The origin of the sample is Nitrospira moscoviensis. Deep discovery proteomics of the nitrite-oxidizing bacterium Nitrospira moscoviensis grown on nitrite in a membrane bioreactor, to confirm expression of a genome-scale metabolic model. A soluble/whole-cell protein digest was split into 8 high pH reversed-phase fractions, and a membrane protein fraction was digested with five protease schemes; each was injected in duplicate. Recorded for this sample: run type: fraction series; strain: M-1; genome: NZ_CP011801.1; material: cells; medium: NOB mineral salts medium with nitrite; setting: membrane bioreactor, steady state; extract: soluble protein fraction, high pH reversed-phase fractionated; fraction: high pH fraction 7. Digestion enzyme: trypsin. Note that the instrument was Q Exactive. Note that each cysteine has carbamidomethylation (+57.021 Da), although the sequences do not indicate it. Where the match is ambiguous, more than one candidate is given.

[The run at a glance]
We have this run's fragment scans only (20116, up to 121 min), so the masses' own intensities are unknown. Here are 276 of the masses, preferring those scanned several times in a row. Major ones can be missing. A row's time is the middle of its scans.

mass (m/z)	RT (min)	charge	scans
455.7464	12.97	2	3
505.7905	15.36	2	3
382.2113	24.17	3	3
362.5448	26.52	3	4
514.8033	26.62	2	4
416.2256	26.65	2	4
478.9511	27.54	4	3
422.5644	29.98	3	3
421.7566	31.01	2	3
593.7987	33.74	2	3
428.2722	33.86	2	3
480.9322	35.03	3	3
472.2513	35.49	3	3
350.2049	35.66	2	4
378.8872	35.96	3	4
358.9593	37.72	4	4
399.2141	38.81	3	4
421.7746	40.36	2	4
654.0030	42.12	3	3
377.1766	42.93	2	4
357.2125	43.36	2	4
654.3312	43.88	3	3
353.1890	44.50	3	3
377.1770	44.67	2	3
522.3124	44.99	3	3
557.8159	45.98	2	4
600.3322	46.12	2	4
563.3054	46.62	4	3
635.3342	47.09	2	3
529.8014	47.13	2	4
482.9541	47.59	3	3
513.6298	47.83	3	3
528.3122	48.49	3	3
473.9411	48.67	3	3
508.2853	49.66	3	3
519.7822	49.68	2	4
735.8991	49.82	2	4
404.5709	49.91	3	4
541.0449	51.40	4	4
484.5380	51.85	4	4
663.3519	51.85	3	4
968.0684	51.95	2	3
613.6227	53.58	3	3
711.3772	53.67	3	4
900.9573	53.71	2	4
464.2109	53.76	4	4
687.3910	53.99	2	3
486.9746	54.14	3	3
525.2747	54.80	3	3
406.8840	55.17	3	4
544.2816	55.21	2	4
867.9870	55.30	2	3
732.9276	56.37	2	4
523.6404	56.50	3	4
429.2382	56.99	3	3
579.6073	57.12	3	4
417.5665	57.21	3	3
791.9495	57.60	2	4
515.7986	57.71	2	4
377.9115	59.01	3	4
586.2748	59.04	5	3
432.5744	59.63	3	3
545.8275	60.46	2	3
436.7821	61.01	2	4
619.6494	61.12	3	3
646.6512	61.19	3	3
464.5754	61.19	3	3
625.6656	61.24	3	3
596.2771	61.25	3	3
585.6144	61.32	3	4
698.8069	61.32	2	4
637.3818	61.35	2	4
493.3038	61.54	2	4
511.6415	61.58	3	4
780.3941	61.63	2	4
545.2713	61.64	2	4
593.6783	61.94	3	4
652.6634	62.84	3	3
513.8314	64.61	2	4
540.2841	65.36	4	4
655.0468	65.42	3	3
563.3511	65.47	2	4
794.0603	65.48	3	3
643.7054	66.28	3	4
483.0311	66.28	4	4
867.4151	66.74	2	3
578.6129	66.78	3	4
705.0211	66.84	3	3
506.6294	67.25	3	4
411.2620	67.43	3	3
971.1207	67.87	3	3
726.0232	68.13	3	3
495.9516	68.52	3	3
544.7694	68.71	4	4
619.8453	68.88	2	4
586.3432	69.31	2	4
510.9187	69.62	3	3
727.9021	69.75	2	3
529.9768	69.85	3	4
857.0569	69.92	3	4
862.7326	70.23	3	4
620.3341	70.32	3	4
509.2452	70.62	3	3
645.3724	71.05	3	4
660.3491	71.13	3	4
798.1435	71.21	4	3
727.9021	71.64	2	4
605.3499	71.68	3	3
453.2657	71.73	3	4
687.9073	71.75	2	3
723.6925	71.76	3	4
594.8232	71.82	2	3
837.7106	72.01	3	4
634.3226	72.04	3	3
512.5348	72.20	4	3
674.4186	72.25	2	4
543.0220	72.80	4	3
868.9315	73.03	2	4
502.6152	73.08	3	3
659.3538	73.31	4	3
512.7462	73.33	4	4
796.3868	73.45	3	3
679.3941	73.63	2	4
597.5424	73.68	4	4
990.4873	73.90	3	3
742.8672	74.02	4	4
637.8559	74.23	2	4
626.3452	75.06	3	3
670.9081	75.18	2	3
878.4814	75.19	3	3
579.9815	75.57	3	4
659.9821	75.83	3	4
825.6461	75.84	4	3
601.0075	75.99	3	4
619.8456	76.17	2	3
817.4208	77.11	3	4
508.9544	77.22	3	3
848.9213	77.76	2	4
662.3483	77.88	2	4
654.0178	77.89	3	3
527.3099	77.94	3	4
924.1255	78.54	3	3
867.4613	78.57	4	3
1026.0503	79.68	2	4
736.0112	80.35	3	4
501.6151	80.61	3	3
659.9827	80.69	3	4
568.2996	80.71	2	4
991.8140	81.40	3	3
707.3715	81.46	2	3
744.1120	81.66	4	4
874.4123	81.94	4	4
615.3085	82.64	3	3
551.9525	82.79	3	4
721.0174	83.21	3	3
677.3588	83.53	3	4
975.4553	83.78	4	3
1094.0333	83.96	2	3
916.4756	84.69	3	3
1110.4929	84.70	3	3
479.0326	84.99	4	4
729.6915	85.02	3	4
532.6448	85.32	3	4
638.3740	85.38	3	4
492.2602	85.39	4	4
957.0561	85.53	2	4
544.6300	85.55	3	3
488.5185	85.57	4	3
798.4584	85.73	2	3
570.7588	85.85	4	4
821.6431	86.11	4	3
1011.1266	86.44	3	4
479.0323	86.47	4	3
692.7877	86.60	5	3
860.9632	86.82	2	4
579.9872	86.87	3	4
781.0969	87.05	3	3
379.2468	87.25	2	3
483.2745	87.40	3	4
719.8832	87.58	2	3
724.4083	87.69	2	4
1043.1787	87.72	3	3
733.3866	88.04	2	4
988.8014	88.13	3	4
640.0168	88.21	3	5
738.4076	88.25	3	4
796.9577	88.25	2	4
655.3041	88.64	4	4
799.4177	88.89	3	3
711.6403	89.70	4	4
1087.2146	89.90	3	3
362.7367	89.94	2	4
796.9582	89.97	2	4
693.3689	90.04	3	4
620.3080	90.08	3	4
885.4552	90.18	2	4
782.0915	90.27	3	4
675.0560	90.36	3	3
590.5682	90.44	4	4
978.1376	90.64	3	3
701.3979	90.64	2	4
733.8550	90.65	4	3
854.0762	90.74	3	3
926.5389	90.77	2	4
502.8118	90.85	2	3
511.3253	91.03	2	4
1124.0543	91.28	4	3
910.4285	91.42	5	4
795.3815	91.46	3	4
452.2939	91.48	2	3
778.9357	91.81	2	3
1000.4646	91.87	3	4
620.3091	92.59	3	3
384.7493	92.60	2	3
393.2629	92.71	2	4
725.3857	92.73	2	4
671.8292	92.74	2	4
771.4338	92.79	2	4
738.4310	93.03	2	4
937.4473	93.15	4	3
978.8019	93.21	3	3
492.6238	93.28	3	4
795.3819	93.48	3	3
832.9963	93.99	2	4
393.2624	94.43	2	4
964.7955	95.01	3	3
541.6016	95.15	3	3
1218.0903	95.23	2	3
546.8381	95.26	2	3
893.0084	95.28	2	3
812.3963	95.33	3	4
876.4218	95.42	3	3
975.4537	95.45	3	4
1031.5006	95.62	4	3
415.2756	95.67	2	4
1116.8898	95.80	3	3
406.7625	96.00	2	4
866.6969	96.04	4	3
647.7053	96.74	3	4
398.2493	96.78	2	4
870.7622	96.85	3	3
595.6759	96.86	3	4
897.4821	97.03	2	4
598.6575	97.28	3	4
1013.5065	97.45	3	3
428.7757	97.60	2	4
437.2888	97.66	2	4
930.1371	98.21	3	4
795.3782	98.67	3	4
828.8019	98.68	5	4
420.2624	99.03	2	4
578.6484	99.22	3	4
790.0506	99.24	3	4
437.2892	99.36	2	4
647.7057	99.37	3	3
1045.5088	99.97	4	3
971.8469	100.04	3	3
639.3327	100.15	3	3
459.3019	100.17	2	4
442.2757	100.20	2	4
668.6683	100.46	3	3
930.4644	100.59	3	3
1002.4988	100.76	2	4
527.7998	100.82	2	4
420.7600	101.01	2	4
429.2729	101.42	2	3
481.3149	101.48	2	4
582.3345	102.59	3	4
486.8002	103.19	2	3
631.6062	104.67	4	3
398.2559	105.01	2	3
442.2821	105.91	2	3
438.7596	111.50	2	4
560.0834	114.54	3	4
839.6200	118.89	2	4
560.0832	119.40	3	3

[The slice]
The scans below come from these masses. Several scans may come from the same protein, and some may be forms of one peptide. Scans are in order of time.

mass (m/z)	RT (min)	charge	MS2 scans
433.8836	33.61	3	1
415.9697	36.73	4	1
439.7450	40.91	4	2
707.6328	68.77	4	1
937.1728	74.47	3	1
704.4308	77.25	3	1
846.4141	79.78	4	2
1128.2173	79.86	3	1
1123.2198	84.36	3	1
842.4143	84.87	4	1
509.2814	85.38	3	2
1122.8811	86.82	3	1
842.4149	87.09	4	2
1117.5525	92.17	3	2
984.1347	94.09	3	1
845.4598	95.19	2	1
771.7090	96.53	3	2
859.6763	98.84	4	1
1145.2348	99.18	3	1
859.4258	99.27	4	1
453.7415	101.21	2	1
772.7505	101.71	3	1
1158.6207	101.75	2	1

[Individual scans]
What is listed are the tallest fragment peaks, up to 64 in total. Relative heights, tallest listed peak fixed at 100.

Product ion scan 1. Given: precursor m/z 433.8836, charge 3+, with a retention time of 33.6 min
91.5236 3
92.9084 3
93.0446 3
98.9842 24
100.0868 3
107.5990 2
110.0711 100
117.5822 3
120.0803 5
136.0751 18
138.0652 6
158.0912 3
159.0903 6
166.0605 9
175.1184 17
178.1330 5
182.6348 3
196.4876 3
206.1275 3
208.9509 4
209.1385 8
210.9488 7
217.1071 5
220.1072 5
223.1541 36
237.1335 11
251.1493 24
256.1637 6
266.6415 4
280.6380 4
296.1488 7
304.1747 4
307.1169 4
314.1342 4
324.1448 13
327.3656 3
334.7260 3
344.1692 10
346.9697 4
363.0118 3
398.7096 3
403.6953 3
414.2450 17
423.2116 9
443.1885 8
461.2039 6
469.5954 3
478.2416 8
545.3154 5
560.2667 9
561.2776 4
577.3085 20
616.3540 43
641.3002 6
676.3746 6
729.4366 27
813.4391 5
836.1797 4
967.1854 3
Likeliest peptide: VHWHVYGVM[Oxidation]R - 0.99
Protein: Uncharacterized protein (NITMOv2_0737, A0A0K2G889)
Fragment annotation:
91.5236 3 n/a
92.9084 3 n/a
93.0446 3 n/a
98.9842 24 n/a
100.0868 3 n/a
107.5990 2 n/a
110.0711 100 imm. H
117.5822 3 n/a
120.0803 5 n/a
136.0751 18 imm. Y
138.0652 6 n/a
158.0912 3 y1-NH3
159.0903 6 imm. W
166.0605 9 n/a
175.1184 17 y1
178.1330 5 n/a
182.6348 3 n/a
196.4876 3 n/a
206.1275 3 n/a
208.9509 4 n/a
209.1385 8 a2
210.9488 7 n/a
217.1071 5 n/a
220.1072 5 n/a
223.1541 36 n/a
237.1335 11 b2
251.1493 24 n/a
256.1637 6 n/a
266.6415 4 n/a
280.6380 4 b4^2+
296.1488 7 n/a
304.1747 4 n/a
307.1169 4 n/a
314.1342 4 n/a
324.1448 13 n/a
327.3656 3 n/a
334.7260 3 n/a
344.1692 10 n/a
346.9697 4 n/a
363.0118 3 n/a
398.7096 3 n/a
403.6953 3 n/a
414.2450 17 y4-CH4SO
423.2116 9 b3
443.1885 8 n/a
461.2039 6 int. HWH
469.5954 3 n/a
478.2416 8 y4
545.3154 5 n/a
560.2667 9 b4
561.2776 4 n/a
577.3085 20 y5-CH4SO
616.3540 43 n/a
641.3002 6 y5
676.3746 6 y6-CH4SO
729.4366 27 n/a
813.4391 5 n/a
836.1797 4 n/a
967.1854 3 n/a

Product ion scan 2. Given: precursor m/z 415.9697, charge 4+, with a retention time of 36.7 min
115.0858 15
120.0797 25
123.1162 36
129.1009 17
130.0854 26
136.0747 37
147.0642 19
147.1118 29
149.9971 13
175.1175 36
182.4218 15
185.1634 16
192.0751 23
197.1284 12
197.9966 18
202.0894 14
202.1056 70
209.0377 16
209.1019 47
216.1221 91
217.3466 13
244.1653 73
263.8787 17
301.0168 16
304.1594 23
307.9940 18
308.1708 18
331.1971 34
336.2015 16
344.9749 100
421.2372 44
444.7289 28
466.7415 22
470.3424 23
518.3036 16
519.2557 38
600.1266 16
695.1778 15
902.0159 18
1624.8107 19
Likeliest peptide: AHVLIHCTPIGMSPK - 0.99
Protein: Shikimate dehydrogenase (NADP(+)) (aroE, A0A0K2G7A2)
Fragment annotation:
115.0858 15 n/a
120.0797 25 n/a
123.1162 36 n/a
129.1009 17 y1-H2O
130.0854 26 y1-NH3
136.0747 37 n/a
147.0642 19 n/a
147.1118 29 y1
149.9971 13 n/a
175.1175 36 n/a
182.4218 15 n/a
185.1634 16 n/a
192.0751 23 n/a
197.1284 12 n/a
197.9966 18 n/a
202.0894 14 n/a
202.1056 70 n/a
209.0377 16 n/a
209.1019 47 b2
216.1221 91 n/a
217.3466 13 n/a
244.1653 73 y2
263.8787 17 n/a
301.0168 16 n/a
304.1594 23 n/a
307.9940 18 n/a
308.1708 18 b3
331.1971 34 y3
336.2015 16 b6^2+
344.9749 100 n/a
421.2372 44 n/a
444.7289 28 n/a
466.7415 22 b8^2+
470.3424 23 n/a
518.3036 16 n/a
519.2557 38 y5
600.1266 16 n/a
695.1778 15 n/a
902.0159 18 n/a
1624.8107 19 n/a

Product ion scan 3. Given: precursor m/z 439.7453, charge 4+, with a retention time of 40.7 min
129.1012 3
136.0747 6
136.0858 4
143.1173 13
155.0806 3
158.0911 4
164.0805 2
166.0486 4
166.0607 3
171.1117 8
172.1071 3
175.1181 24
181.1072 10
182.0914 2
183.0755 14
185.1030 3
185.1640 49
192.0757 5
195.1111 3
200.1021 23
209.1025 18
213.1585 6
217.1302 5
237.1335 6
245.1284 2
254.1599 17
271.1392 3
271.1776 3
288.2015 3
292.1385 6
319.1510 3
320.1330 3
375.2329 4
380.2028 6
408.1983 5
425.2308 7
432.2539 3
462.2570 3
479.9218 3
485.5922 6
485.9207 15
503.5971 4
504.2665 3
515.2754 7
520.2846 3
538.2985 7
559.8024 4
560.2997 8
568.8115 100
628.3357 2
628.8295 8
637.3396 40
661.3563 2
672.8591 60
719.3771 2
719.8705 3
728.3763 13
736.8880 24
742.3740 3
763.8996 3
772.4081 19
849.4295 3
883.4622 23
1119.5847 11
Likeliest peptide: LVAQAHPRPFTYSIR - 0.99
Protein: Peptidase M48 domain-containing protein (NITMOv2_1069, A0A0K2G986)
Fragment annotation:
129.1012 3 n/a
136.0747 6 imm. Y
136.0858 4 n/a
143.1173 13 int. VA-CO
155.0806 3 n/a
158.0911 4 y1-NH3
164.0805 2 n/a
166.0486 4 n/a
166.0607 3 n/a
171.1117 8 int. VA
172.1071 3 int. AQ-CO
175.1181 24 y1
181.1072 10 int. AH-CO
182.0914 2 n/a
183.0755 14 n/a
185.1030 3 n/a
185.1640 49 a2
192.0757 5 n/a
195.1111 3 n/a
200.1021 23 int. AQ
209.1025 18 int. AH
213.1585 6 b2
217.1302 5 int. PF-CO
237.1335 6 n/a
245.1284 2 int. PF
254.1599 17 int. PR
271.1392 3 int. AQA
271.1776 3 y2-NH3
288.2015 3 y2
292.1385 6 n/a
319.1510 3 n/a
320.1330 3 n/a
375.2329 4 y3
380.2028 6 n/a
408.1983 5 int. AQAH
425.2308 7 y10^3+
432.2539 3 n/a
462.2570 3 int. AHPR
479.9218 3 n/a
485.5922 6 n/a
485.9207 15 n/a
503.5971 4 n/a
504.2665 3 n/a
515.2754 7 y13^3+
520.2846 3 y8^2+
538.2985 7 y4
559.8024 4 y9-H2O^2+
560.2997 8 y9-NH3^2+
568.8115 100 y9^2+
628.3357 2 y10-H2O^2+
628.8295 8 y10-NH3^2+
637.3396 40 y10^2+
661.3563 2 n/a
672.8591 60 y11^2+
719.3771 2 n/a
719.8705 3 n/a
728.3763 13 y12-NH3^2+
736.8880 24 y12^2+
742.3740 3 n/a
763.8996 3 y13-NH3^2+
772.4081 19 y13^2+
849.4295 3 n/a
883.4622 23 y7
1119.5847 11 y9-NH3

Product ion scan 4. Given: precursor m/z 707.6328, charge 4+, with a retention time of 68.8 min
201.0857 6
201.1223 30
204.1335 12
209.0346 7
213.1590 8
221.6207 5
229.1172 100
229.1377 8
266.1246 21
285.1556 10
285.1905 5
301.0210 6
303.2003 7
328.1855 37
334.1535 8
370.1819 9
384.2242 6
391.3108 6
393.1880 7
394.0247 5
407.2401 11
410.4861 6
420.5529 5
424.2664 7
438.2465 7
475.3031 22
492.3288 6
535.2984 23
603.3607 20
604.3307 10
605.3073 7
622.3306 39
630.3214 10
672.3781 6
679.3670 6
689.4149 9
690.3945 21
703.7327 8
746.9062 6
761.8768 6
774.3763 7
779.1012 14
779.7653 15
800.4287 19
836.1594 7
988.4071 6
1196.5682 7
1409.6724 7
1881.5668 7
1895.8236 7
Likeliest peptide: VEVVPEGHM[Oxidation]LLIHNIDRPGVIGMVGK selected as M+2 - 0.80; alternatively VEVVPEGHMLLIHNIDRPGVIGM[Oxidation]VGK selected as M+2 - 0.05
Protein: D-3-phosphoglycerate dehydrogenase (serA, A0A0K2GHQ9)
Fragment annotation, assuming the first:
201.0857 6 n/a
201.1223 30 a2
204.1335 12 y2
209.0346 7 n/a
213.1590 8 n/a
221.6207 5 n/a
229.1172 100 b2
229.1377 8 n/a
266.1246 21 n/a
285.1556 10 n/a
285.1905 5 y3-H2O
301.0210 6 n/a
303.2003 7 y3
328.1855 37 b3
334.1535 8 n/a
370.1819 9 n/a
384.2242 6 n/a
391.3108 6 n/a
393.1880 7 n/a
394.0247 5 n/a
407.2401 11 n/a
410.4861 6 n/a
420.5529 5 n/a
424.2664 7 n/a
438.2465 7 n/a
475.3031 22 n/a
492.3288 6 n/a
535.2984 23 n/a
603.3607 20 n/a
604.3307 10 n/a
605.3073 7 n/a
622.3306 39 n/a
630.3214 10 n/a
672.3781 6 n/a
679.3670 6 n/a
689.4149 9 n/a
690.3945 21 n/a
703.7327 8 n/a
746.9062 6 y14^2+
761.8768 6 n/a
774.3763 7 n/a
779.1012 14 b21^3+
779.7653 15 n/a
800.4287 19 y22^3+
836.1594 7 n/a
988.4071 6 n/a
1196.5682 7 n/a
1409.6724 7 n/a
1881.5668 7 n/a
1895.8236 7 n/a

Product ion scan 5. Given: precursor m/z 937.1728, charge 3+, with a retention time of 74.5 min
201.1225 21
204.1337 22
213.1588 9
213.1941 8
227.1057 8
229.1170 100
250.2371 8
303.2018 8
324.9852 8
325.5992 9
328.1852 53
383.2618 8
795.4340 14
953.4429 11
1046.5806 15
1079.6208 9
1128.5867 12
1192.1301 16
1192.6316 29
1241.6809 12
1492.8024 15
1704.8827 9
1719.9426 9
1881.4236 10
Likeliest peptide: VEVVPEGHMLLIHNIDRPGVIGMVGK - 0.90
Protein: D-3-phosphoglycerate dehydrogenase (serA, A0A0K2GHQ9)
Fragment annotation:
201.1225 21 a2
204.1337 22 y2
213.1588 9 int. VI
213.1941 8 n/a
227.1057 8 n/a
229.1170 100 b2
250.2371 8 n/a
303.2018 8 y3
324.9852 8 n/a
325.5992 9 n/a
328.1852 53 b3
383.2618 8 n/a
795.4340 14 n/a
953.4429 11 n/a
1046.5806 15 n/a
1079.6208 9 n/a
1128.5867 12 n/a
1192.1301 16 y22^2+
1192.6316 29 y22^2+ M+1
1241.6809 12 n/a
1492.8024 15 y14
1704.8827 9 n/a
1719.9426 9 n/a
1881.4236 10 n/a

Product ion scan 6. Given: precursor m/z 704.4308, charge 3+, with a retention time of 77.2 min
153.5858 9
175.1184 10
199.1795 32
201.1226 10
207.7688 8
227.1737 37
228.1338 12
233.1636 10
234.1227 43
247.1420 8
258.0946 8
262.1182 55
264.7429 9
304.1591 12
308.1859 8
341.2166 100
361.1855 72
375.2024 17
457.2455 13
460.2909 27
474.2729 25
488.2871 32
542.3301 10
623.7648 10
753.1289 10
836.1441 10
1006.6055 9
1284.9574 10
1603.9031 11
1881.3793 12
Likeliest peptide: no peptide assigned

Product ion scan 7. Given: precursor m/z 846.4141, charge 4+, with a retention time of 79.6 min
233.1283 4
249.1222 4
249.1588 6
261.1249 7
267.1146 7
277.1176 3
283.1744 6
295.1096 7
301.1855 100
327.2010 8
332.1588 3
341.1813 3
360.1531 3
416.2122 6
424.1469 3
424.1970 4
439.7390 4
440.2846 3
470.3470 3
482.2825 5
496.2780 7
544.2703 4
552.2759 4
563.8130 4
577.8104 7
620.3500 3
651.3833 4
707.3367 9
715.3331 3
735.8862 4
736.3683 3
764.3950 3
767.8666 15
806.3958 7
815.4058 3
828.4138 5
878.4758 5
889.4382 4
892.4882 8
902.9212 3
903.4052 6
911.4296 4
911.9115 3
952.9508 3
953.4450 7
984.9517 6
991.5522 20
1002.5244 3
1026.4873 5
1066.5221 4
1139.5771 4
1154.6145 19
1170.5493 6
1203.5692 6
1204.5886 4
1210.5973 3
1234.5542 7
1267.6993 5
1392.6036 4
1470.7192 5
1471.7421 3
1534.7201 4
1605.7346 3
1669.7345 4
Likeliest peptide: LPTKPNPSGVYIM[Oxidation]FEGTPYAHLM[Oxidation]VYQDPGK - 0.99
Protein: Lipoprotein (NITMOv2_1899, A0A0K2GBS1)
Fragment annotation:
233.1283 4 n/a
249.1222 4 int. FE-CO
249.1588 6 n/a
261.1249 7 int. IM[Oxidation]
267.1146 7 int. M[Oxidation]F-CO
277.1176 3 int. FE
283.1744 6 y3-H2O
295.1096 7 int. M[Oxidation]F
301.1855 100 y3
327.2010 8 int. PTK
332.1588 3 int. PYA
341.1813 3 int. PSGV
360.1531 3 n/a
416.2122 6 y4
424.1469 3 n/a
424.1970 4 n/a
439.7390 4 n/a
440.2846 3 b4
470.3470 3 n/a
482.2825 5 n/a
496.2780 7 b10^2+
544.2703 4 y5
552.2759 4 int. PNPSGV
563.8130 4 n/a
577.8104 7 b11^2+
620.3500 3 n/a
651.3833 4 b6
707.3367 9 y6
715.3331 3 n/a
735.8862 4 n/a
736.3683 3 n/a
764.3950 3 n/a
767.8666 15 y13^2+
806.3958 7 y7
815.4058 3 n/a
828.4138 5 n/a
878.4758 5 n/a
889.4382 4 y8-CH4SO
892.4882 8 b9
902.9212 3 y16-NH3^2+
903.4052 6 n/a
911.4296 4 y16^2+
911.9115 3 n/a
952.9508 3 n/a
953.4450 7 y8
984.9517 6 y17^2+
991.5522 20 b10
1002.5244 3 y9-CH4SO
1026.4873 5 n/a
1066.5221 4 y9
1139.5771 4 y10-CH4SO
1154.6145 19 b11
1170.5493 6 n/a
1203.5692 6 y10
1204.5886 4 n/a
1210.5973 3 n/a
1234.5542 7 n/a
1267.6993 5 b12
1392.6036 4 n/a
1470.7192 5 n/a
1471.7421 3 n/a
1534.7201 4 y13
1605.7346 3 n/a
1669.7345 4 n/a

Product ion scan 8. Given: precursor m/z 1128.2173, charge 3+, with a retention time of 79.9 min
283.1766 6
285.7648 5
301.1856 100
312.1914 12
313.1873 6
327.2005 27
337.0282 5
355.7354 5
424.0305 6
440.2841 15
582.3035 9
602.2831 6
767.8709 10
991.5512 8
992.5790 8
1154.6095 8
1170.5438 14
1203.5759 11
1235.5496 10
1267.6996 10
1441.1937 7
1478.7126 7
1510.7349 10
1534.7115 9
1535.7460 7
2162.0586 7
The same neutral mass as scan 7, at another charge and at about the same time. The peaks in common include that scan's b4, b10, b11, b12, y3, y10, y13 and y13^2+.
Likeliest peptide: LPTKPNPSGVYIM[Oxidation]FEGTPYAHLM[Oxidation]VYQDPGK - 0.90
Protein: Lipoprotein (NITMOv2_1899, A0A0K2GBS1)
Fragment annotation:
283.1766 6 y3-H2O
285.7648 5 n/a
301.1856 100 y3
312.1914 12 b3
313.1873 6 n/a
327.2005 27 int. PTK
337.0282 5 n/a
355.7354 5 n/a
424.0305 6 n/a
440.2841 15 b4
582.3035 9 int. PYAHL
602.2831 6 y10^2+
767.8709 10 y13^2+
991.5512 8 b10
992.5790 8 n/a
1154.6095 8 b11
1170.5438 14 n/a
1203.5759 11 y10
1235.5496 10 n/a
1267.6996 10 b12
1441.1937 7 n/a
1478.7126 7 n/a
1510.7349 10 n/a
1534.7115 9 y13
1535.7460 7 n/a
2162.0586 7 b20-H2O

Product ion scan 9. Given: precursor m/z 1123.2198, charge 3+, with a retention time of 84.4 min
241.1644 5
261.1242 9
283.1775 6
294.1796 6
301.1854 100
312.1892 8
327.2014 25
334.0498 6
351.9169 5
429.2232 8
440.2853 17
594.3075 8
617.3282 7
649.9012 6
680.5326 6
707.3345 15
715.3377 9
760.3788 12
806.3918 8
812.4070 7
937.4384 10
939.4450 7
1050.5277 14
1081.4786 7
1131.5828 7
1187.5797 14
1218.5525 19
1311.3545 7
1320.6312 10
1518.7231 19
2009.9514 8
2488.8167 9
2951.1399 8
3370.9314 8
Likeliest peptide: LPTKPNPSGVYIM[Oxidation]FEGTPYAHLMVYQDPGK selected as M+1 - 0.90
Protein: Lipoprotein (NITMOv2_1899, A0A0K2GBS1)
Fragment annotation:
241.1644 5 n/a
261.1242 9 int. IM[Oxidation]
283.1775 6 n/a
294.1796 6 b3-H2O
301.1854 100 y3
312.1892 8 b3
327.2014 25 int. PTK
334.0498 6 n/a
351.9169 5 n/a
429.2232 8 n/a
440.2853 17 b4
594.3075 8 y10^2+
617.3282 7 int. PSGVYI
649.9012 6 n/a
680.5326 6 n/a
707.3345 15 y6
715.3377 9 n/a
760.3788 12 n/a
806.3918 8 y7
812.4070 7 n/a
937.4384 10 y8
939.4450 7 n/a
1050.5277 14 y9
1081.4786 7 n/a
1131.5828 7 n/a
1187.5797 14 y10
1218.5525 19 n/a
1311.3545 7 n/a
1320.6312 10 n/a
1518.7231 19 y13
2009.9514 8 n/a
2488.8167 9 n/a
2951.1399 8 n/a
3370.9314 8 n/a

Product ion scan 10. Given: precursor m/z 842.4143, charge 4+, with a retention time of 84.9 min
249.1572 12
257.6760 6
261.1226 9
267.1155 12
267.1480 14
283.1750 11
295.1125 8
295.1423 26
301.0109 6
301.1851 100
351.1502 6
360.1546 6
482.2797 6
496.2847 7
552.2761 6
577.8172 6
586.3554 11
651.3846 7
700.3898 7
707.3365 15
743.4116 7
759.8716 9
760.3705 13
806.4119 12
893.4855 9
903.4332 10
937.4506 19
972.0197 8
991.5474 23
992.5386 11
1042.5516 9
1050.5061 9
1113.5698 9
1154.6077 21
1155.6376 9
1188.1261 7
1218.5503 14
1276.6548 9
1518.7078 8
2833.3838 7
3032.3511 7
Relative to scan 7, the neutral mass is about 16.00 Da lighter. Recurring here: scan 7's b6, b10, b10^2+, b11, b11^2+, y3, y6 and y7. Moved by the same mass, divided by the ion's charge: scan 7's y8 to 937.4506, y13^2+ to 759.8716, y16^2+ to 903.4332.
Likeliest peptide: LPTKPNPSGVYIM[Oxidation]FEGTPYAHLMVYQDPGK - 0.90
Protein: Lipoprotein (NITMOv2_1899, A0A0K2GBS1)
Fragment annotation:
249.1572 12 n/a
257.6760 6 n/a
261.1226 9 int. PY
267.1155 12 int. M[Oxidation]F-CO
267.1480 14 n/a
283.1750 11 y3-H2O
295.1125 8 int. M[Oxidation]F
295.1423 26 n/a
301.0109 6 n/a
301.1851 100 y3
351.1502 6 n/a
360.1546 6 n/a
482.2797 6 n/a
496.2847 7 b10^2+
552.2761 6 int. PNPSGV
577.8172 6 b11^2+
586.3554 11 n/a
651.3846 7 b6
700.3898 7 n/a
707.3365 15 y6
743.4116 7 n/a
759.8716 9 y13^2+
760.3705 13 y13^2+ M+1
806.4119 12 y7
893.4855 9 n/a
903.4332 10 y16^2+
937.4506 19 y8
972.0197 8 n/a
991.5474 23 b10
992.5386 11 n/a
1042.5516 9 n/a
1050.5061 9 n/a
1113.5698 9 n/a
1154.6077 21 b11
1155.6376 9 n/a
1188.1261 7 n/a
1218.5503 14 n/a
1276.6548 9 n/a
1518.7078 8 n/a
2833.3838 7 n/a
3032.3511 7 n/a

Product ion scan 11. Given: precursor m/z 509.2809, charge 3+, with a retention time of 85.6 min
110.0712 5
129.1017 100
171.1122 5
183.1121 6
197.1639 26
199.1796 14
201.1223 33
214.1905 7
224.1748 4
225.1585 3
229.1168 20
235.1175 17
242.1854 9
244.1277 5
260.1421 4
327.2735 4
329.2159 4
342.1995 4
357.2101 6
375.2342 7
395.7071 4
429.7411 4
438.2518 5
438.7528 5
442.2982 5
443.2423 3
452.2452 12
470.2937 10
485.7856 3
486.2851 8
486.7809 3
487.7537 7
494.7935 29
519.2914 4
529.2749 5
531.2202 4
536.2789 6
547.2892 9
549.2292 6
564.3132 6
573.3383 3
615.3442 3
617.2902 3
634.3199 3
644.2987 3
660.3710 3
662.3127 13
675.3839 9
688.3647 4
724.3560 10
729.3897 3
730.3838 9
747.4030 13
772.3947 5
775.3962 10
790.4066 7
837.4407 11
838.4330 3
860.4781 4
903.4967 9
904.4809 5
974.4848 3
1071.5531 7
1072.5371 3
Likeliest peptide: IDLLPHLSFDVTR - 0.99
Protein: Hydrogenase nickel incorporation protein (hypB, A0A088ND36)
Fragment annotation:
110.0712 5 imm. H
129.1017 100 n/a
171.1122 5 n/a
183.1121 6 n/a
197.1639 26 n/a
199.1796 14 n/a
201.1223 33 a2
214.1905 7 n/a
224.1748 4 n/a
225.1585 3 n/a
229.1168 20 b2
235.1175 17 n/a
242.1854 9 n/a
244.1277 5 n/a
260.1421 4 n/a
327.2735 4 n/a
329.2159 4 n/a
342.1995 4 b3
357.2101 6 n/a
375.2342 7 y3
395.7071 4 n/a
429.7411 4 n/a
438.2518 5 n/a
438.7528 5 n/a
442.2982 5 n/a
443.2423 3 n/a
452.2452 12 n/a
470.2937 10 n/a
485.7856 3 n/a
486.2851 8 n/a
486.7809 3 n/a
487.7537 7 y8^2+
494.7935 29 n/a
519.2914 4 n/a
529.2749 5 n/a
531.2202 4 n/a
536.2789 6 y9^2+
547.2892 9 n/a
549.2292 6 n/a
564.3132 6 n/a
573.3383 3 n/a
615.3442 3 n/a
617.2902 3 n/a
634.3199 3 n/a
644.2987 3 n/a
660.3710 3 n/a
662.3127 13 n/a
675.3839 9 n/a
688.3647 4 n/a
724.3560 10 y6
729.3897 3 n/a
730.3838 9 n/a
747.4030 13 n/a
772.3947 5 n/a
775.3962 10 n/a
790.4066 7 n/a
837.4407 11 y7
838.4330 3 n/a
860.4781 4 n/a
903.4967 9 n/a
904.4809 5 n/a
974.4848 3 n/a
1071.5531 7 y9
1072.5371 3 n/a

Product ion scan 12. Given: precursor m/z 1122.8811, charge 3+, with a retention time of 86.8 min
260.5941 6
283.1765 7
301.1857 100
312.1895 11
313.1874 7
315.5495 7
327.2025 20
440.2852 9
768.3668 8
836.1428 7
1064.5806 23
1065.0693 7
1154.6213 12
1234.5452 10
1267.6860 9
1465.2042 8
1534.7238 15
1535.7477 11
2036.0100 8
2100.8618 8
Compared with scan 7, this peptide measures about 16.01 Da lighter. Recurring here: scan 7's b4, b11, b12, y3 and y13.
Likeliest peptide: LPTKPNPSGVYIMFEGTPYAHLM[Oxidation]VYQDPGK - 0.60; alternatively something else - 0.40
Protein: Lipoprotein (NITMOv2_1899, A0A0K2GBS1), if the peptide is right
Fragment annotation:
260.5941 6 n/a
283.1765 7 y3-H2O
301.1857 100 y3
312.1895 11 b3
313.1874 7 n/a
315.5495 7 n/a
327.2025 20 int. PTK
440.2852 9 b4
768.3668 8 n/a
836.1428 7 n/a
1064.5806 23 n/a
1065.0693 7 n/a
1154.6213 12 b11
1234.5452 10 n/a
1267.6860 9 b12
1465.2042 8 n/a
1534.7238 15 y13
1535.7477 11 n/a
2036.0100 8 n/a
2100.8618 8 n/a

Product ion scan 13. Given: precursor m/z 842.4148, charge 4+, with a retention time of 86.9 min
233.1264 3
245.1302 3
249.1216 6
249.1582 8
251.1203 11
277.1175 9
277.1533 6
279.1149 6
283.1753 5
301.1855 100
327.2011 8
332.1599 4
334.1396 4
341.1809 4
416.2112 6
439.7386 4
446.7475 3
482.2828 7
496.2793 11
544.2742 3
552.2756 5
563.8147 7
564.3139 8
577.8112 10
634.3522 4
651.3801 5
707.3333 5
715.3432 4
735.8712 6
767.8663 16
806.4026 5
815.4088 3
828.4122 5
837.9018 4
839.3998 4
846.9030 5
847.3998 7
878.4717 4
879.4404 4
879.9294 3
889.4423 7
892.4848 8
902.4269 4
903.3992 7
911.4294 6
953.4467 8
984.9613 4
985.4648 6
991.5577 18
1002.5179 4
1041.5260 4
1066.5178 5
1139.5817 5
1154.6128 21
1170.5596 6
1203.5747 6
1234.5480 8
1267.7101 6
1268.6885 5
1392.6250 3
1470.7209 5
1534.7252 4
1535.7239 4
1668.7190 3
Same precursor as scan 10, but 2 min later. A modification may sit on another residue here, which would move the fragments between the two sites. Shared peaks include scan 10's b6, b10, b10^2+, b11, b11^2+, y3, y6 and y7.
Likeliest peptide: LPTKPNPSGVYIMFEGTPYAHLM[Oxidation]VYQDPGK - 0.99
Protein: Lipoprotein (NITMOv2_1899, A0A0K2GBS1)
Fragment annotation:
233.1264 3 n/a
245.1302 3 int. IM
249.1216 6 int. FE-CO
249.1582 8 int. YI-CO
251.1203 11 int. MF-CO
277.1175 9 int. FE
277.1533 6 int. YI
279.1149 6 int. MF
283.1753 5 y3-H2O
301.1855 100 y3
327.2011 8 int. PTK
332.1599 4 int. PYA
334.1396 4 int. FEG
341.1809 4 int. PSGV
416.2112 6 y4
439.7386 4 n/a
446.7475 3 b9^2+
482.2828 7 n/a
496.2793 11 b10^2+
544.2742 3 y5
552.2756 5 int. PNPSGV
563.8147 7 n/a
564.3139 8 n/a
577.8112 10 b11^2+
634.3522 4 b12^2+
651.3801 5 b6
707.3333 5 y6
715.3432 4 n/a
735.8712 6 y13-CH4SO^2+
767.8663 16 y13^2+
806.4026 5 y7
815.4088 3 n/a
828.4122 5 n/a
837.9018 4 parent-H2O^4+
839.3998 4 n/a
846.9030 5 y15^2+
847.3998 7 y15^2+ M+1
878.4717 4 n/a
879.4404 4 n/a
879.9294 3 n/a
889.4423 7 y8-CH4SO
892.4848 8 b9
902.4269 4 y16-H2O^2+
903.3992 7 n/a
911.4294 6 y16^2+
953.4467 8 y8
984.9613 4 y17^2+
985.4648 6 y17^2+ M+1
991.5577 18 b10
1002.5179 4 y9-CH4SO
1041.5260 4 n/a
1066.5178 5 y9
1139.5817 5 y10-CH4SO
1154.6128 21 b11
1170.5596 6 n/a
1203.5747 6 y10
1234.5480 8 n/a
1267.7101 6 b12
1268.6885 5 n/a
1392.6250 3 n/a
1470.7209 5 n/a
1534.7252 4 y13
1535.7239 4 y13 M+1
1668.7190 3 n/a

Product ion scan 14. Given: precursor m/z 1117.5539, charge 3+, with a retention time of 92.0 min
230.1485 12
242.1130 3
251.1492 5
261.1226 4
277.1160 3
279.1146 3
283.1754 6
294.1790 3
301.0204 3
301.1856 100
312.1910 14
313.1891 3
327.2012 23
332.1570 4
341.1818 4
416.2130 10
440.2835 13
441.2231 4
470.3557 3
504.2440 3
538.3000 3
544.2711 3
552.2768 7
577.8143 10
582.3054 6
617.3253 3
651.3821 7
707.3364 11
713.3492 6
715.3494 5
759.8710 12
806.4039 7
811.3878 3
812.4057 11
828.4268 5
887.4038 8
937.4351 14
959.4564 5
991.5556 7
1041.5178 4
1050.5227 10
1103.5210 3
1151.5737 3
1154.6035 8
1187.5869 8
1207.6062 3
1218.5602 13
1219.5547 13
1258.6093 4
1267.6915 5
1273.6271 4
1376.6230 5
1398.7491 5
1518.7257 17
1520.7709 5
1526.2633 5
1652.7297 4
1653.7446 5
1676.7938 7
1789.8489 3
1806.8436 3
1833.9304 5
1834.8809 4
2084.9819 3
Against scan 10, the neutral mass is about 15.99 Da lighter. Shared peaks include that scan's b10, b11, b11^2+, y3, y6, y7, y8 and y13^2+.
Likeliest peptide: LPTKPNPSGVYIMFEGTPYAHLMVYQDPGK - 0.99
Protein: Lipoprotein (NITMOv2_1899, A0A0K2GBS1)
Fragment annotation:
230.1485 12 int. TK
242.1130 3 int. PSG
251.1492 5 int. HL
261.1226 4 int. PY
277.1160 3 int. FE
279.1146 3 int. MF
283.1754 6 y3-H2O
294.1790 3 b3-H2O
301.0204 3 n/a
301.1856 100 y3
312.1910 14 b3
313.1891 3 n/a
327.2012 23 int. PTK
332.1570 4 int. PYA
341.1818 4 int. PSGV
416.2130 10 y4
440.2835 13 b4
441.2231 4 n/a
470.3557 3 n/a
504.2440 3 int. PSGVY
538.3000 3 int. PTKPN
544.2711 3 y5
552.2768 7 int. PNPSGV
577.8143 10 b11^2+
582.3054 6 int. PYAHL
617.3253 3 int. PSGVYI
651.3821 7 b6
707.3364 11 y6
713.3492 6 n/a
715.3494 5 n/a
759.8710 12 y13^2+
806.4039 7 y7
811.3878 3 n/a
812.4057 11 n/a
828.4268 5 n/a
887.4038 8 n/a
937.4351 14 y8
959.4564 5 n/a
991.5556 7 b10
1041.5178 4 n/a
1050.5227 10 y9
1103.5210 3 n/a
1151.5737 3 n/a
1154.6035 8 b11
1187.5869 8 y10
1207.6062 3 b22^2+
1218.5602 13 n/a
1219.5547 13 n/a
1258.6093 4 y11
1267.6915 5 b12
1273.6271 4 n/a
1376.6230 5 n/a
1398.7491 5 b13
1518.7257 17 y13
1520.7709 5 n/a
1526.2633 5 n/a
1652.7297 4 n/a
1653.7446 5 n/a
1676.7938 7 y15
1789.8489 3 n/a
1806.8436 3 n/a
1833.9304 5 n/a
1834.8809 4 n/a
2084.9819 3 n/a

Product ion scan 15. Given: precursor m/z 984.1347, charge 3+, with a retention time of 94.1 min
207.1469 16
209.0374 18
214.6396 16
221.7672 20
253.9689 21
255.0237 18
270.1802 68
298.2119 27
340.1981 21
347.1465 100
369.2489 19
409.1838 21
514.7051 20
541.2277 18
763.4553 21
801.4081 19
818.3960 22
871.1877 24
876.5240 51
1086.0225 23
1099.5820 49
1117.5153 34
Likeliest peptide: GIVVMN[Deamidated]TPGGNTVTTAEHTLSM[Oxidation]ICAMAR selected as M+1 - 0.30; alternatively GIVVMNTPGGNTVTTAEHTLSM[Oxidation]ICAMAR selected as M+2 - 0.20; alternatively GIVVMNTPGGNTVTTAEHTLSMICAM[Oxidation]AR selected as M+2 - 0.05; alternatively something else - 0.45
Protein: D-3-phosphoglycerate dehydrogenase (serA, A0A0K2GHQ9), if the peptide is right
Fragment annotation, assuming the first:
207.1469 16 n/a
209.0374 18 n/a
214.6396 16 n/a
221.7672 20 n/a
253.9689 21 n/a
255.0237 18 n/a
270.1802 68 b3
298.2119 27 n/a
340.1981 21 n/a
347.1465 100 n/a
369.2489 19 b4
409.1838 21 n/a
514.7051 20 n/a
541.2277 18 n/a
763.4553 21 n/a
801.4081 19 n/a
818.3960 22 n/a
871.1877 24 n/a
876.5240 51 n/a
1086.0225 23 n/a
1099.5820 49 n/a
1117.5153 34 y21^2+

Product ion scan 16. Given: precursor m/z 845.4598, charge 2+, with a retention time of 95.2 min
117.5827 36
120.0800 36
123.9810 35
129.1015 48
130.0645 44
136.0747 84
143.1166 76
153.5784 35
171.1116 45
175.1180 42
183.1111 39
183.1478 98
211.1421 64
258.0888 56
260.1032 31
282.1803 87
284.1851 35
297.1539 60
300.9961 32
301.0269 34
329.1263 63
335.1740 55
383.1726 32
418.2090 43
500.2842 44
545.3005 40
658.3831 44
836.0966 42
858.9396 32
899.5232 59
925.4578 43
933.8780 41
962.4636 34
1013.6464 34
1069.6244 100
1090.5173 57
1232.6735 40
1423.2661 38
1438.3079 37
Likeliest peptide: GIEGTYGIQLLGEIAR - 0.90
Protein: Peptidase M48 domain-containing protein (NITMOv2_1069, A0A0K2G986)
Fragment annotation:
117.5827 36 n/a
120.0800 36 n/a
123.9810 35 n/a
129.1015 48 n/a
130.0645 44 n/a
136.0747 84 imm. Y
143.1166 76 a2
153.5784 35 n/a
171.1116 45 b2
175.1180 42 y1
183.1111 39 n/a
183.1478 98 n/a
211.1421 64 n/a
258.0888 56 n/a
260.1032 31 n/a
282.1803 87 n/a
284.1851 35 n/a
297.1539 60 n/a
300.9961 32 n/a
301.0269 34 n/a
329.1263 63 n/a
335.1740 55 n/a
383.1726 32 n/a
418.2090 43 n/a
500.2842 44 n/a
545.3005 40 y5
658.3831 44 y6
836.0966 42 n/a
858.9396 32 n/a
899.5232 59 y8
925.4578 43 n/a
933.8780 41 n/a
962.4636 34 n/a
1013.6464 34 n/a
1069.6244 100 y10
1090.5173 57 n/a
1232.6735 40 n/a
1423.2661 38 n/a
1438.3079 37 n/a

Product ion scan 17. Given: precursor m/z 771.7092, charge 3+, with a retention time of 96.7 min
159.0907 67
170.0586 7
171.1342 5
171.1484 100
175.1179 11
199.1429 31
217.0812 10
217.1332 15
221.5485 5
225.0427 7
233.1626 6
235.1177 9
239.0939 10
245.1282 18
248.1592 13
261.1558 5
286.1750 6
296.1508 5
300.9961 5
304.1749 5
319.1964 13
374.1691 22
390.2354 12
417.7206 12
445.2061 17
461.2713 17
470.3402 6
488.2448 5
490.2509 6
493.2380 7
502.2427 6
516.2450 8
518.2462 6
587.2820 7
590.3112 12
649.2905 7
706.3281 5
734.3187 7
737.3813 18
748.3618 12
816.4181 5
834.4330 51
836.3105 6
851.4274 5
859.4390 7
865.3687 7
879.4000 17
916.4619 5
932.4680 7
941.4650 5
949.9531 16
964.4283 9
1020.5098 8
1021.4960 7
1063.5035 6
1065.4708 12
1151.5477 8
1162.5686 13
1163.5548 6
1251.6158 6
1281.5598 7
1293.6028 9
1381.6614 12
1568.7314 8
Likeliest peptide: VVSEPPHWMVMWPFEAAATK - 0.99
Protein: Lipoprotein (NITMOv2_1899, A0A0K2GBS1)
Fragment annotation:
159.0907 67 imm. W
170.0586 7 n/a
171.1342 5 n/a
171.1484 100 a2
175.1179 11 n/a
199.1429 31 b2
217.0812 10 int. SE
217.1332 15 int. PF-CO
221.5485 5 n/a
225.0427 7 n/a
233.1626 6 n/a
235.1177 9 int. PH
239.0939 10 n/a
245.1282 18 int. PF
248.1592 13 y2
261.1558 5 n/a
286.1750 6 b3
296.1508 5 n/a
300.9961 5 n/a
304.1749 5 n/a
319.1964 13 y3
374.1691 22 int. PFE
390.2354 12 y4
417.7206 12 y8^2+
445.2061 17 int. PFEA
461.2713 17 y5
470.3402 6 n/a
488.2448 5 n/a
490.2509 6 n/a
493.2380 7 n/a
502.2427 6 y9-NH3^2+
516.2450 8 int. PFEAA
518.2462 6 int. PPHW
587.2820 7 int. PFEAAA
590.3112 12 y6
649.2905 7 int. PPHWM
706.3281 5 n/a
734.3187 7 n/a
737.3813 18 y7
748.3618 12 int. PPHWMV
816.4181 5 y8-H2O
834.4330 51 y8
836.3105 6 n/a
851.4274 5 n/a
859.4390 7 n/a
865.3687 7 n/a
879.4000 17 n/a
916.4619 5 n/a
932.4680 7 b8
941.4650 5 n/a
949.9531 16 y16^2+
964.4283 9 n/a
1020.5098 8 y9
1021.4960 7 n/a
1063.5035 6 b9
1065.4708 12 n/a
1151.5477 8 y10
1162.5686 13 b10
1163.5548 6 n/a
1251.6158 6 n/a
1281.5598 7 n/a
1293.6028 9 b11
1381.6614 12 y12
1568.7314 8 n/a

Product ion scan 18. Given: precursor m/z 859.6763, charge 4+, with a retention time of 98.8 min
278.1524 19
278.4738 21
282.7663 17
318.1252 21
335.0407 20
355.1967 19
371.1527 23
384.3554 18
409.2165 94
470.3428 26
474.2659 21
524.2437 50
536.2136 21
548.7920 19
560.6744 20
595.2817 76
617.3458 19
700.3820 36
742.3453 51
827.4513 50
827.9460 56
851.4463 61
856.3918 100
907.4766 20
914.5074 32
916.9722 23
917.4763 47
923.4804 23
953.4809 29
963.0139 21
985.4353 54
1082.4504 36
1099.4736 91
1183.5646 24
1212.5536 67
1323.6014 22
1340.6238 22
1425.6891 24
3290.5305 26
Likeliest peptide: IASETGGSAGLQQAVTHLTTAVQLNENFADAYR selected as M+2 - 0.85; alternatively something else - 0.15
Protein: Peptidase M48 domain-containing protein (NITMOv2_1069, A0A0K2G986)
Fragment annotation:
278.1524 19 n/a
278.4738 21 n/a
282.7663 17 n/a
318.1252 21 int. SET
335.0407 20 n/a
355.1967 19 n/a
371.1527 23 n/a
384.3554 18 n/a
409.2165 94 y3
470.3428 26 n/a
474.2659 21 n/a
524.2437 50 y4
536.2136 21 n/a
548.7920 19 n/a
560.6744 20 n/a
595.2817 76 y5
617.3458 19 n/a
700.3820 36 n/a
742.3453 51 y6
827.4513 50 n/a
827.9460 56 n/a
851.4463 61 n/a
856.3918 100 y7
907.4766 20 n/a
914.5074 32 n/a
916.9722 23 n/a
917.4763 47 n/a
923.4804 23 n/a
953.4809 29 b20-H2O^2+
963.0139 21 n/a
985.4353 54 y8
1082.4504 36 y9-NH3
1099.4736 91 y9
1183.5646 24 b13-NH3
1212.5536 67 y10
1323.6014 22 y11-NH3
1340.6238 22 y11
1425.6891 24 n/a
3290.5305 26 n/a

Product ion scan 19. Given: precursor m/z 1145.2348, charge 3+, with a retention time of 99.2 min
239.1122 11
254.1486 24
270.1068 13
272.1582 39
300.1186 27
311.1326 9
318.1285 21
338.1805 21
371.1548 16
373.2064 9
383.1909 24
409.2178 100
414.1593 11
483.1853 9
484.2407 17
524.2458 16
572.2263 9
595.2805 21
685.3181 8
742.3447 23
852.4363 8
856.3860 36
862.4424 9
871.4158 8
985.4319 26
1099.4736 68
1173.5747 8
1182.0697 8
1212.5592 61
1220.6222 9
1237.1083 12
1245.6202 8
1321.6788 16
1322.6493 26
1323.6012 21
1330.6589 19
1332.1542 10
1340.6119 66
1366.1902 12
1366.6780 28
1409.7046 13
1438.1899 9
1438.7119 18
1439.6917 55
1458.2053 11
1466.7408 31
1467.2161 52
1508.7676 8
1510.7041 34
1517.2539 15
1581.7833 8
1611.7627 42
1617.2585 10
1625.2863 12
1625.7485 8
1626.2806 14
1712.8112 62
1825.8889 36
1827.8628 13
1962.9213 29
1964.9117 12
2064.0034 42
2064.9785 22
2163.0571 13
Likeliest peptide: IASETGGSAGLQQAVTHLTTAVQLNENFADAYR - 0.99
Protein: Peptidase M48 domain-containing protein (NITMOv2_1069, A0A0K2G986)
Fragment annotation:
239.1122 11 int. TH
254.1486 24 b3-H2O
270.1068 13 n/a
272.1582 39 b3
300.1186 27 int. SET-H2O
311.1326 9 n/a
318.1285 21 int. SET
338.1805 21 y2
371.1548 16 n/a
373.2064 9 int. TTAV
383.1909 24 b4-H2O
409.2178 100 y3
414.1593 11 n/a
483.1853 9 n/a
484.2407 17 b5-H2O
524.2458 16 y4
572.2263 9 n/a
595.2805 21 y5
685.3181 8 b8-H2O
742.3447 23 y6
852.4363 8 b18-H2O^2+
856.3860 36 y7
862.4424 9 n/a
871.4158 8 n/a
985.4319 26 y8
1099.4736 68 y9
1173.5747 8 n/a
1182.0697 8 n/a
1212.5592 61 y10
1220.6222 9 n/a
1237.1083 12 y22-NH3^2+
1245.6202 8 y22^2+
1321.6788 16 y24-H2O^2+
1322.6493 26 n/a
1323.6012 21 y11-NH3
1330.6589 19 y24^2+
1332.1542 10 n/a
1340.6119 66 y11
1366.1902 12 y25^2+
1366.6780 28 n/a
1409.7046 13 y26^2+
1438.1899 9 y27^2+
1438.7119 18 n/a
1439.6917 55 y12
1458.2053 11 y28-NH3^2+
1466.7408 31 y28^2+
1467.2161 52 n/a
1508.7676 8 n/a
1510.7041 34 y13
1517.2539 15 y29^2+
1581.7833 8 y30^2+
1611.7627 42 y14
1617.2585 10 n/a
1625.2863 12 y31^2+
1625.7485 8 n/a
1626.2806 14 n/a
1712.8112 62 y15
1825.8889 36 y16
1827.8628 13 n/a
1962.9213 29 y17
1964.9117 12 n/a
2064.0034 42 y18
2064.9785 22 n/a
2163.0571 13 y19

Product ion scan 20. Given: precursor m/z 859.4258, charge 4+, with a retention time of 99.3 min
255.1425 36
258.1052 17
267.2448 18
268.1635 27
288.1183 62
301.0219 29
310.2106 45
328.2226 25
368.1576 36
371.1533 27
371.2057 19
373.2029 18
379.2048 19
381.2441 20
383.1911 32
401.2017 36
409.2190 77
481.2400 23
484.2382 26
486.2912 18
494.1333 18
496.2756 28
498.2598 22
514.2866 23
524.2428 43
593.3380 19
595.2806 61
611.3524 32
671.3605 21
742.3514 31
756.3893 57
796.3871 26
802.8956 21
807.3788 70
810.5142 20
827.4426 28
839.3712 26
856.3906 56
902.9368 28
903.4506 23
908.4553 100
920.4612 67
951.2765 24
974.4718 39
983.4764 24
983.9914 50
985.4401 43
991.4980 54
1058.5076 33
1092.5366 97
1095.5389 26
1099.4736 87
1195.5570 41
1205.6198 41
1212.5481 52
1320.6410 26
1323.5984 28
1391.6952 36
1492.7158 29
Likeliest peptide: IASETGGSAGLQQAVTHLTTAVQLNENFADAYR selected as M+1 - 0.85; alternatively something else - 0.15
Protein: Peptidase M48 domain-containing protein (NITMOv2_1069, A0A0K2G986)
Fragment annotation:
255.1425 36 n/a
258.1052 17 int. ADA
267.2448 18 n/a
268.1635 27 n/a
288.1183 62 int. ASE
301.0219 29 n/a
310.2106 45 n/a
328.2226 25 n/a
368.1576 36 n/a
371.1533 27 n/a
371.2057 19 n/a
373.2029 18 n/a
379.2048 19 n/a
381.2441 20 n/a
383.1911 32 b4-H2O
401.2017 36 b4
409.2190 77 y3
481.2400 23 n/a
484.2382 26 b5-H2O
486.2912 18 n/a
494.1333 18 n/a
496.2756 28 n/a
498.2598 22 n/a
514.2866 23 n/a
524.2428 43 y4
593.3380 19 n/a
595.2806 61 y5
611.3524 32 n/a
671.3605 21 n/a
742.3514 31 y6
756.3893 57 n/a
796.3871 26 b17-NH3^2+
802.8956 21 n/a
807.3788 70 n/a
810.5142 20 n/a
827.4426 28 n/a
839.3712 26 y7-NH3
856.3906 56 y7
902.9368 28 n/a
903.4506 23 b19-NH3^2+
908.4553 100 n/a
920.4612 67 n/a
951.2765 24 n/a
974.4718 39 n/a
983.4764 24 n/a
983.9914 50 n/a
985.4401 43 y8
991.4980 54 n/a
1058.5076 33 n/a
1092.5366 97 n/a
1095.5389 26 n/a
1099.4736 87 y9
1195.5570 41 n/a
1205.6198 41 n/a
1212.5481 52 y10
1320.6410 26 n/a
1323.5984 28 y11-NH3
1391.6952 36 n/a
1492.7158 29 y13-H2O

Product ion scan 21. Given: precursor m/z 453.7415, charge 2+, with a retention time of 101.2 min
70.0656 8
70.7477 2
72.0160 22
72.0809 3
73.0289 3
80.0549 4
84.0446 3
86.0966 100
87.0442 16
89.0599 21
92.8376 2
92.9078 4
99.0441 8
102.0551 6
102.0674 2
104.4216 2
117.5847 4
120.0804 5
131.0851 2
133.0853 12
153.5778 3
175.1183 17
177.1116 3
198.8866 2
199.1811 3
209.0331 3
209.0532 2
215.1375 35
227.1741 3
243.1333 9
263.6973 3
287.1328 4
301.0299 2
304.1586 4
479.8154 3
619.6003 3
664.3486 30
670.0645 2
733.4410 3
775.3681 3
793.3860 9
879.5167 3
Likeliest peptide: no reliable match

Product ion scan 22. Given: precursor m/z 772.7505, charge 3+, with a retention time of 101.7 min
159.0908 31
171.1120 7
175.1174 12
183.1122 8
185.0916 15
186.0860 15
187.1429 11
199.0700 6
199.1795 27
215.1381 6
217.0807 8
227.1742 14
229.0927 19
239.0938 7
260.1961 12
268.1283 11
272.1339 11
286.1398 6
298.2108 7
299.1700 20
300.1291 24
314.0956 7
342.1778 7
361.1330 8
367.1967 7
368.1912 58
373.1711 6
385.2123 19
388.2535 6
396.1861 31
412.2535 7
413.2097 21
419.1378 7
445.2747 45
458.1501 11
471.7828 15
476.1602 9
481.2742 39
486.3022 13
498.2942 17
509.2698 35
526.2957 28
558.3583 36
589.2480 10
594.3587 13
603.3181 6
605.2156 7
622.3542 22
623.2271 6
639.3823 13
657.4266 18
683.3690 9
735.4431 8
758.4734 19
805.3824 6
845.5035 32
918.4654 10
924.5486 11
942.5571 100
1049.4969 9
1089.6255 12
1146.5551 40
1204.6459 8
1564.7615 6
Likeliest peptide: GGNALLIIGSDTDFPSTVLGQIK - 0.99
Protein: D-3-phosphoglycerate dehydrogenase (serA, A0A0K2GHQ9)
Fragment annotation:
159.0908 31 n/a
171.1120 7 int. IG
175.1174 12 n/a
183.1122 8 n/a
185.0916 15 int. PS
186.0860 15 int. NA
187.1429 11 n/a
199.0700 6 int. DT-H2O
199.1795 27 int. LL-CO
215.1381 6 n/a
217.0807 8 int. DT
227.1742 14 int. LL
229.0927 19 b3
239.0938 7 n/a
260.1961 12 y2
268.1283 11 int. PST-H2O
272.1339 11 a4
286.1398 6 int. PST
298.2108 7 int. ALL
299.1700 20 int. NAL
300.1291 24 b4
314.0956 7 n/a
342.1778 7 n/a
361.1330 8 int. GSDT
367.1967 7 n/a
368.1912 58 n/a
373.1711 6 int. IGSD
385.2123 19 n/a
388.2535 6 y3
396.1861 31 b5-NH3
412.2535 7 int. NALL
413.2097 21 b5
419.1378 7 int. SDTD
445.2747 45 y4
458.1501 11 n/a
471.7828 15 y9^2+
476.1602 9 n/a
481.2742 39 n/a
486.3022 13 n/a
498.2942 17 n/a
509.2698 35 b6-NH3
526.2957 28 b6
558.3583 36 y5
589.2480 10 n/a
594.3587 13 n/a
603.3181 6 n/a
605.2156 7 n/a
622.3542 22 b7-NH3
623.2271 6 n/a
639.3823 13 b7
657.4266 18 y6
683.3690 9 n/a
735.4431 8 b8-NH3
758.4734 19 y7
805.3824 6 n/a
845.5035 32 y8
918.4654 10 n/a
924.5486 11 y9-H2O
942.5571 100 y9
1049.4969 9 n/a
1089.6255 12 y10
1146.5551 40 n/a
1204.6459 8 y11
1564.7615 6 n/a

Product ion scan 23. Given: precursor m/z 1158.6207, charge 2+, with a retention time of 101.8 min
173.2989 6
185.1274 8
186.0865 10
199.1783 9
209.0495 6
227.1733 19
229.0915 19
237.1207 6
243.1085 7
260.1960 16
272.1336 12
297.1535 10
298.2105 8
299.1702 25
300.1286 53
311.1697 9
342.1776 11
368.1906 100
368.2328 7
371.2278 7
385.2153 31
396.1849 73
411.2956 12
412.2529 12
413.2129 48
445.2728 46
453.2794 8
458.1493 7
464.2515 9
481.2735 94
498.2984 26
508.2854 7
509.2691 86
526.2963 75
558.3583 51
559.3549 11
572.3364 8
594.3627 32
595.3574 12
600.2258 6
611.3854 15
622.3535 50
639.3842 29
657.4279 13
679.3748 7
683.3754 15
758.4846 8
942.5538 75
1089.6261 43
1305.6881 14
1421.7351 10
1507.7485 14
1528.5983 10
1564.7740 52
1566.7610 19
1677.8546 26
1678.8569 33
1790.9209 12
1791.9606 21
Same neutral mass as scan 22, in a different charge state and at about the same time. The peaks in common include scan 22's b7, y2, y4, y5, y6, y7, y9 and y10.
Likeliest peptide: GGNALLIIGSDTDFPSTVLGQIK - 0.99
Protein: D-3-phosphoglycerate dehydrogenase (serA, A0A0K2GHQ9)
Fragment annotation:
173.2989 6 n/a
185.1274 8 int. AL
186.0865 10 int. NA
199.1783 9 int. LL-CO
209.0495 6 n/a
227.1733 19 int. LL
229.0915 19 b3
237.1207 6 n/a
243.1085 7 int. GNA
260.1960 16 y2
272.1336 12 a4
297.1535 10 n/a
298.2105 8 int. ALL
299.1702 25 int. NAL
300.1286 53 b4
311.1697 9 n/a
342.1776 11 n/a
368.1906 100 n/a
368.2328 7 n/a
371.2278 7 y3-NH3
385.2153 31 a5
396.1849 73 b5-NH3
411.2956 12 int. ALLI
412.2529 12 int. NALL
413.2129 48 b5
445.2728 46 y4
453.2794 8 n/a
458.1493 7 n/a
464.2515 9 n/a
481.2735 94 n/a
498.2984 26 a6
508.2854 7 b6-H2O
509.2691 86 b6-NH3
526.2963 75 b6
558.3583 51 y5
559.3549 11 n/a
572.3364 8 n/a
594.3627 32 n/a
595.3574 12 n/a
600.2258 6 n/a
611.3854 15 a7
622.3535 50 b7-NH3
639.3842 29 b7
657.4279 13 y6
679.3748 7 n/a
683.3754 15 n/a
758.4846 8 y7
942.5538 75 y9
1089.6261 43 y10
1305.6881 14 y12
1421.7351 10 n/a
1507.7485 14 y14
1528.5983 10 n/a
1564.7740 52 y15
1566.7610 19 n/a
1677.8546 26 y16
1678.8569 33 y16 M+1
1790.9209 12 y17
1791.9606 21 n/a

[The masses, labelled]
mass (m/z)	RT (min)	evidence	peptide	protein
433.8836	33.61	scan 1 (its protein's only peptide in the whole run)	VHWHVYGVM[Oxidation]R	Uncharacterized protein (A0A0K2G889) (rests on one peptide)
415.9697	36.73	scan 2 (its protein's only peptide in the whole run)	AHVLIHCTPIGMSPK	aroE (rests on one peptide)
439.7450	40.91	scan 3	LVAQAHPRPFTYSIR	Peptidase M48 domain-containing protein (A0A0K2G986)
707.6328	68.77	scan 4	VEVVPEGHM[Oxidation]LLIHNIDRPGVIGMVGK selected as M+2 (site uncertain)	serA
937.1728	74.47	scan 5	VEVVPEGHMLLIHNIDRPGVIGMVGK	serA
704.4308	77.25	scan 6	unassigned	-
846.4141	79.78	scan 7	LPTKPNPSGVYIM[Oxidation]FEGTPYAHLM[Oxidation]VYQDPGK	Lipoprotein (A0A0K2GBS1)
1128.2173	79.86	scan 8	LPTKPNPSGVYIM[Oxidation]FEGTPYAHLM[Oxidation]VYQDPGK	Lipoprotein (A0A0K2GBS1)
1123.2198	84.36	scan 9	LPTKPNPSGVYIM[Oxidation]FEGTPYAHLMVYQDPGK selected as M+1	Lipoprotein (A0A0K2GBS1)
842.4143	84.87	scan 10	LPTKPNPSGVYIM[Oxidation]FEGTPYAHLMVYQDPGK	Lipoprotein (A0A0K2GBS1)
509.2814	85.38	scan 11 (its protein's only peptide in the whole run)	IDLLPHLSFDVTR	hypB (rests on one peptide)
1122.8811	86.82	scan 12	LPTKPNPSGVYIMFEGTPYAHLM[Oxidation]VYQDPGK (uncertain)	Lipoprotein (A0A0K2GBS1), if the peptide is right
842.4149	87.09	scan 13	LPTKPNPSGVYIMFEGTPYAHLM[Oxidation]VYQDPGK	Lipoprotein (A0A0K2GBS1)
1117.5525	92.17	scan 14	LPTKPNPSGVYIMFEGTPYAHLMVYQDPGK	Lipoprotein (A0A0K2GBS1)
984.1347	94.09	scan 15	GIVVMN[Deamidated]TPGGNTVTTAEHTLSM[Oxidation]ICAMAR selected as M+1 (only a guess)	serA, if the peptide is right
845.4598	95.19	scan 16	GIEGTYGIQLLGEIAR	Peptidase M48 domain-containing protein (A0A0K2G986)
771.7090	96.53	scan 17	VVSEPPHWMVMWPFEAAATK	Lipoprotein (A0A0K2GBS1)
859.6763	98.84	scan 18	IASETGGSAGLQQAVTHLTTAVQLNENFADAYR selected as M+2	Peptidase M48 domain-containing protein (A0A0K2G986)
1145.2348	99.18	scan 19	IASETGGSAGLQQAVTHLTTAVQLNENFADAYR	Peptidase M48 domain-containing protein (A0A0K2G986)
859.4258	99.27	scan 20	IASETGGSAGLQQAVTHLTTAVQLNENFADAYR selected as M+1	Peptidase M48 domain-containing protein (A0A0K2G986)
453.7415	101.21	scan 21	unassigned	-
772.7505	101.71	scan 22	GGNALLIIGSDTDFPSTVLGQIK	serA
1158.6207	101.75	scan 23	GGNALLIIGSDTDFPSTVLGQIK	serA

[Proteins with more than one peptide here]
- Scans 3, 16, 18, 19 and 20: 3 peptides of Peptidase M48 domain-containing protein (NITMOv2_1069, A0A0K2G986). These scans cover residues 95-109, 161-176 and 343-375 of its 420 residues.
- Scans 4, 5, 22 and 23: 2 peptides of D-3-phosphoglycerate dehydrogenase (serA, A0A0K2GHQ9). These scans cover residues 450-475 and 495-517 of its 531 residues. Scan 15 may belong here too.
- Scans 7, 8, 9, 10, 13, 14 and 17: 2 peptides of Lipoprotein (NITMOv2_1899, A0A0K2GBS1). These scans cover residues 148-197 of its 199 residues. Scan 12 may belong here too.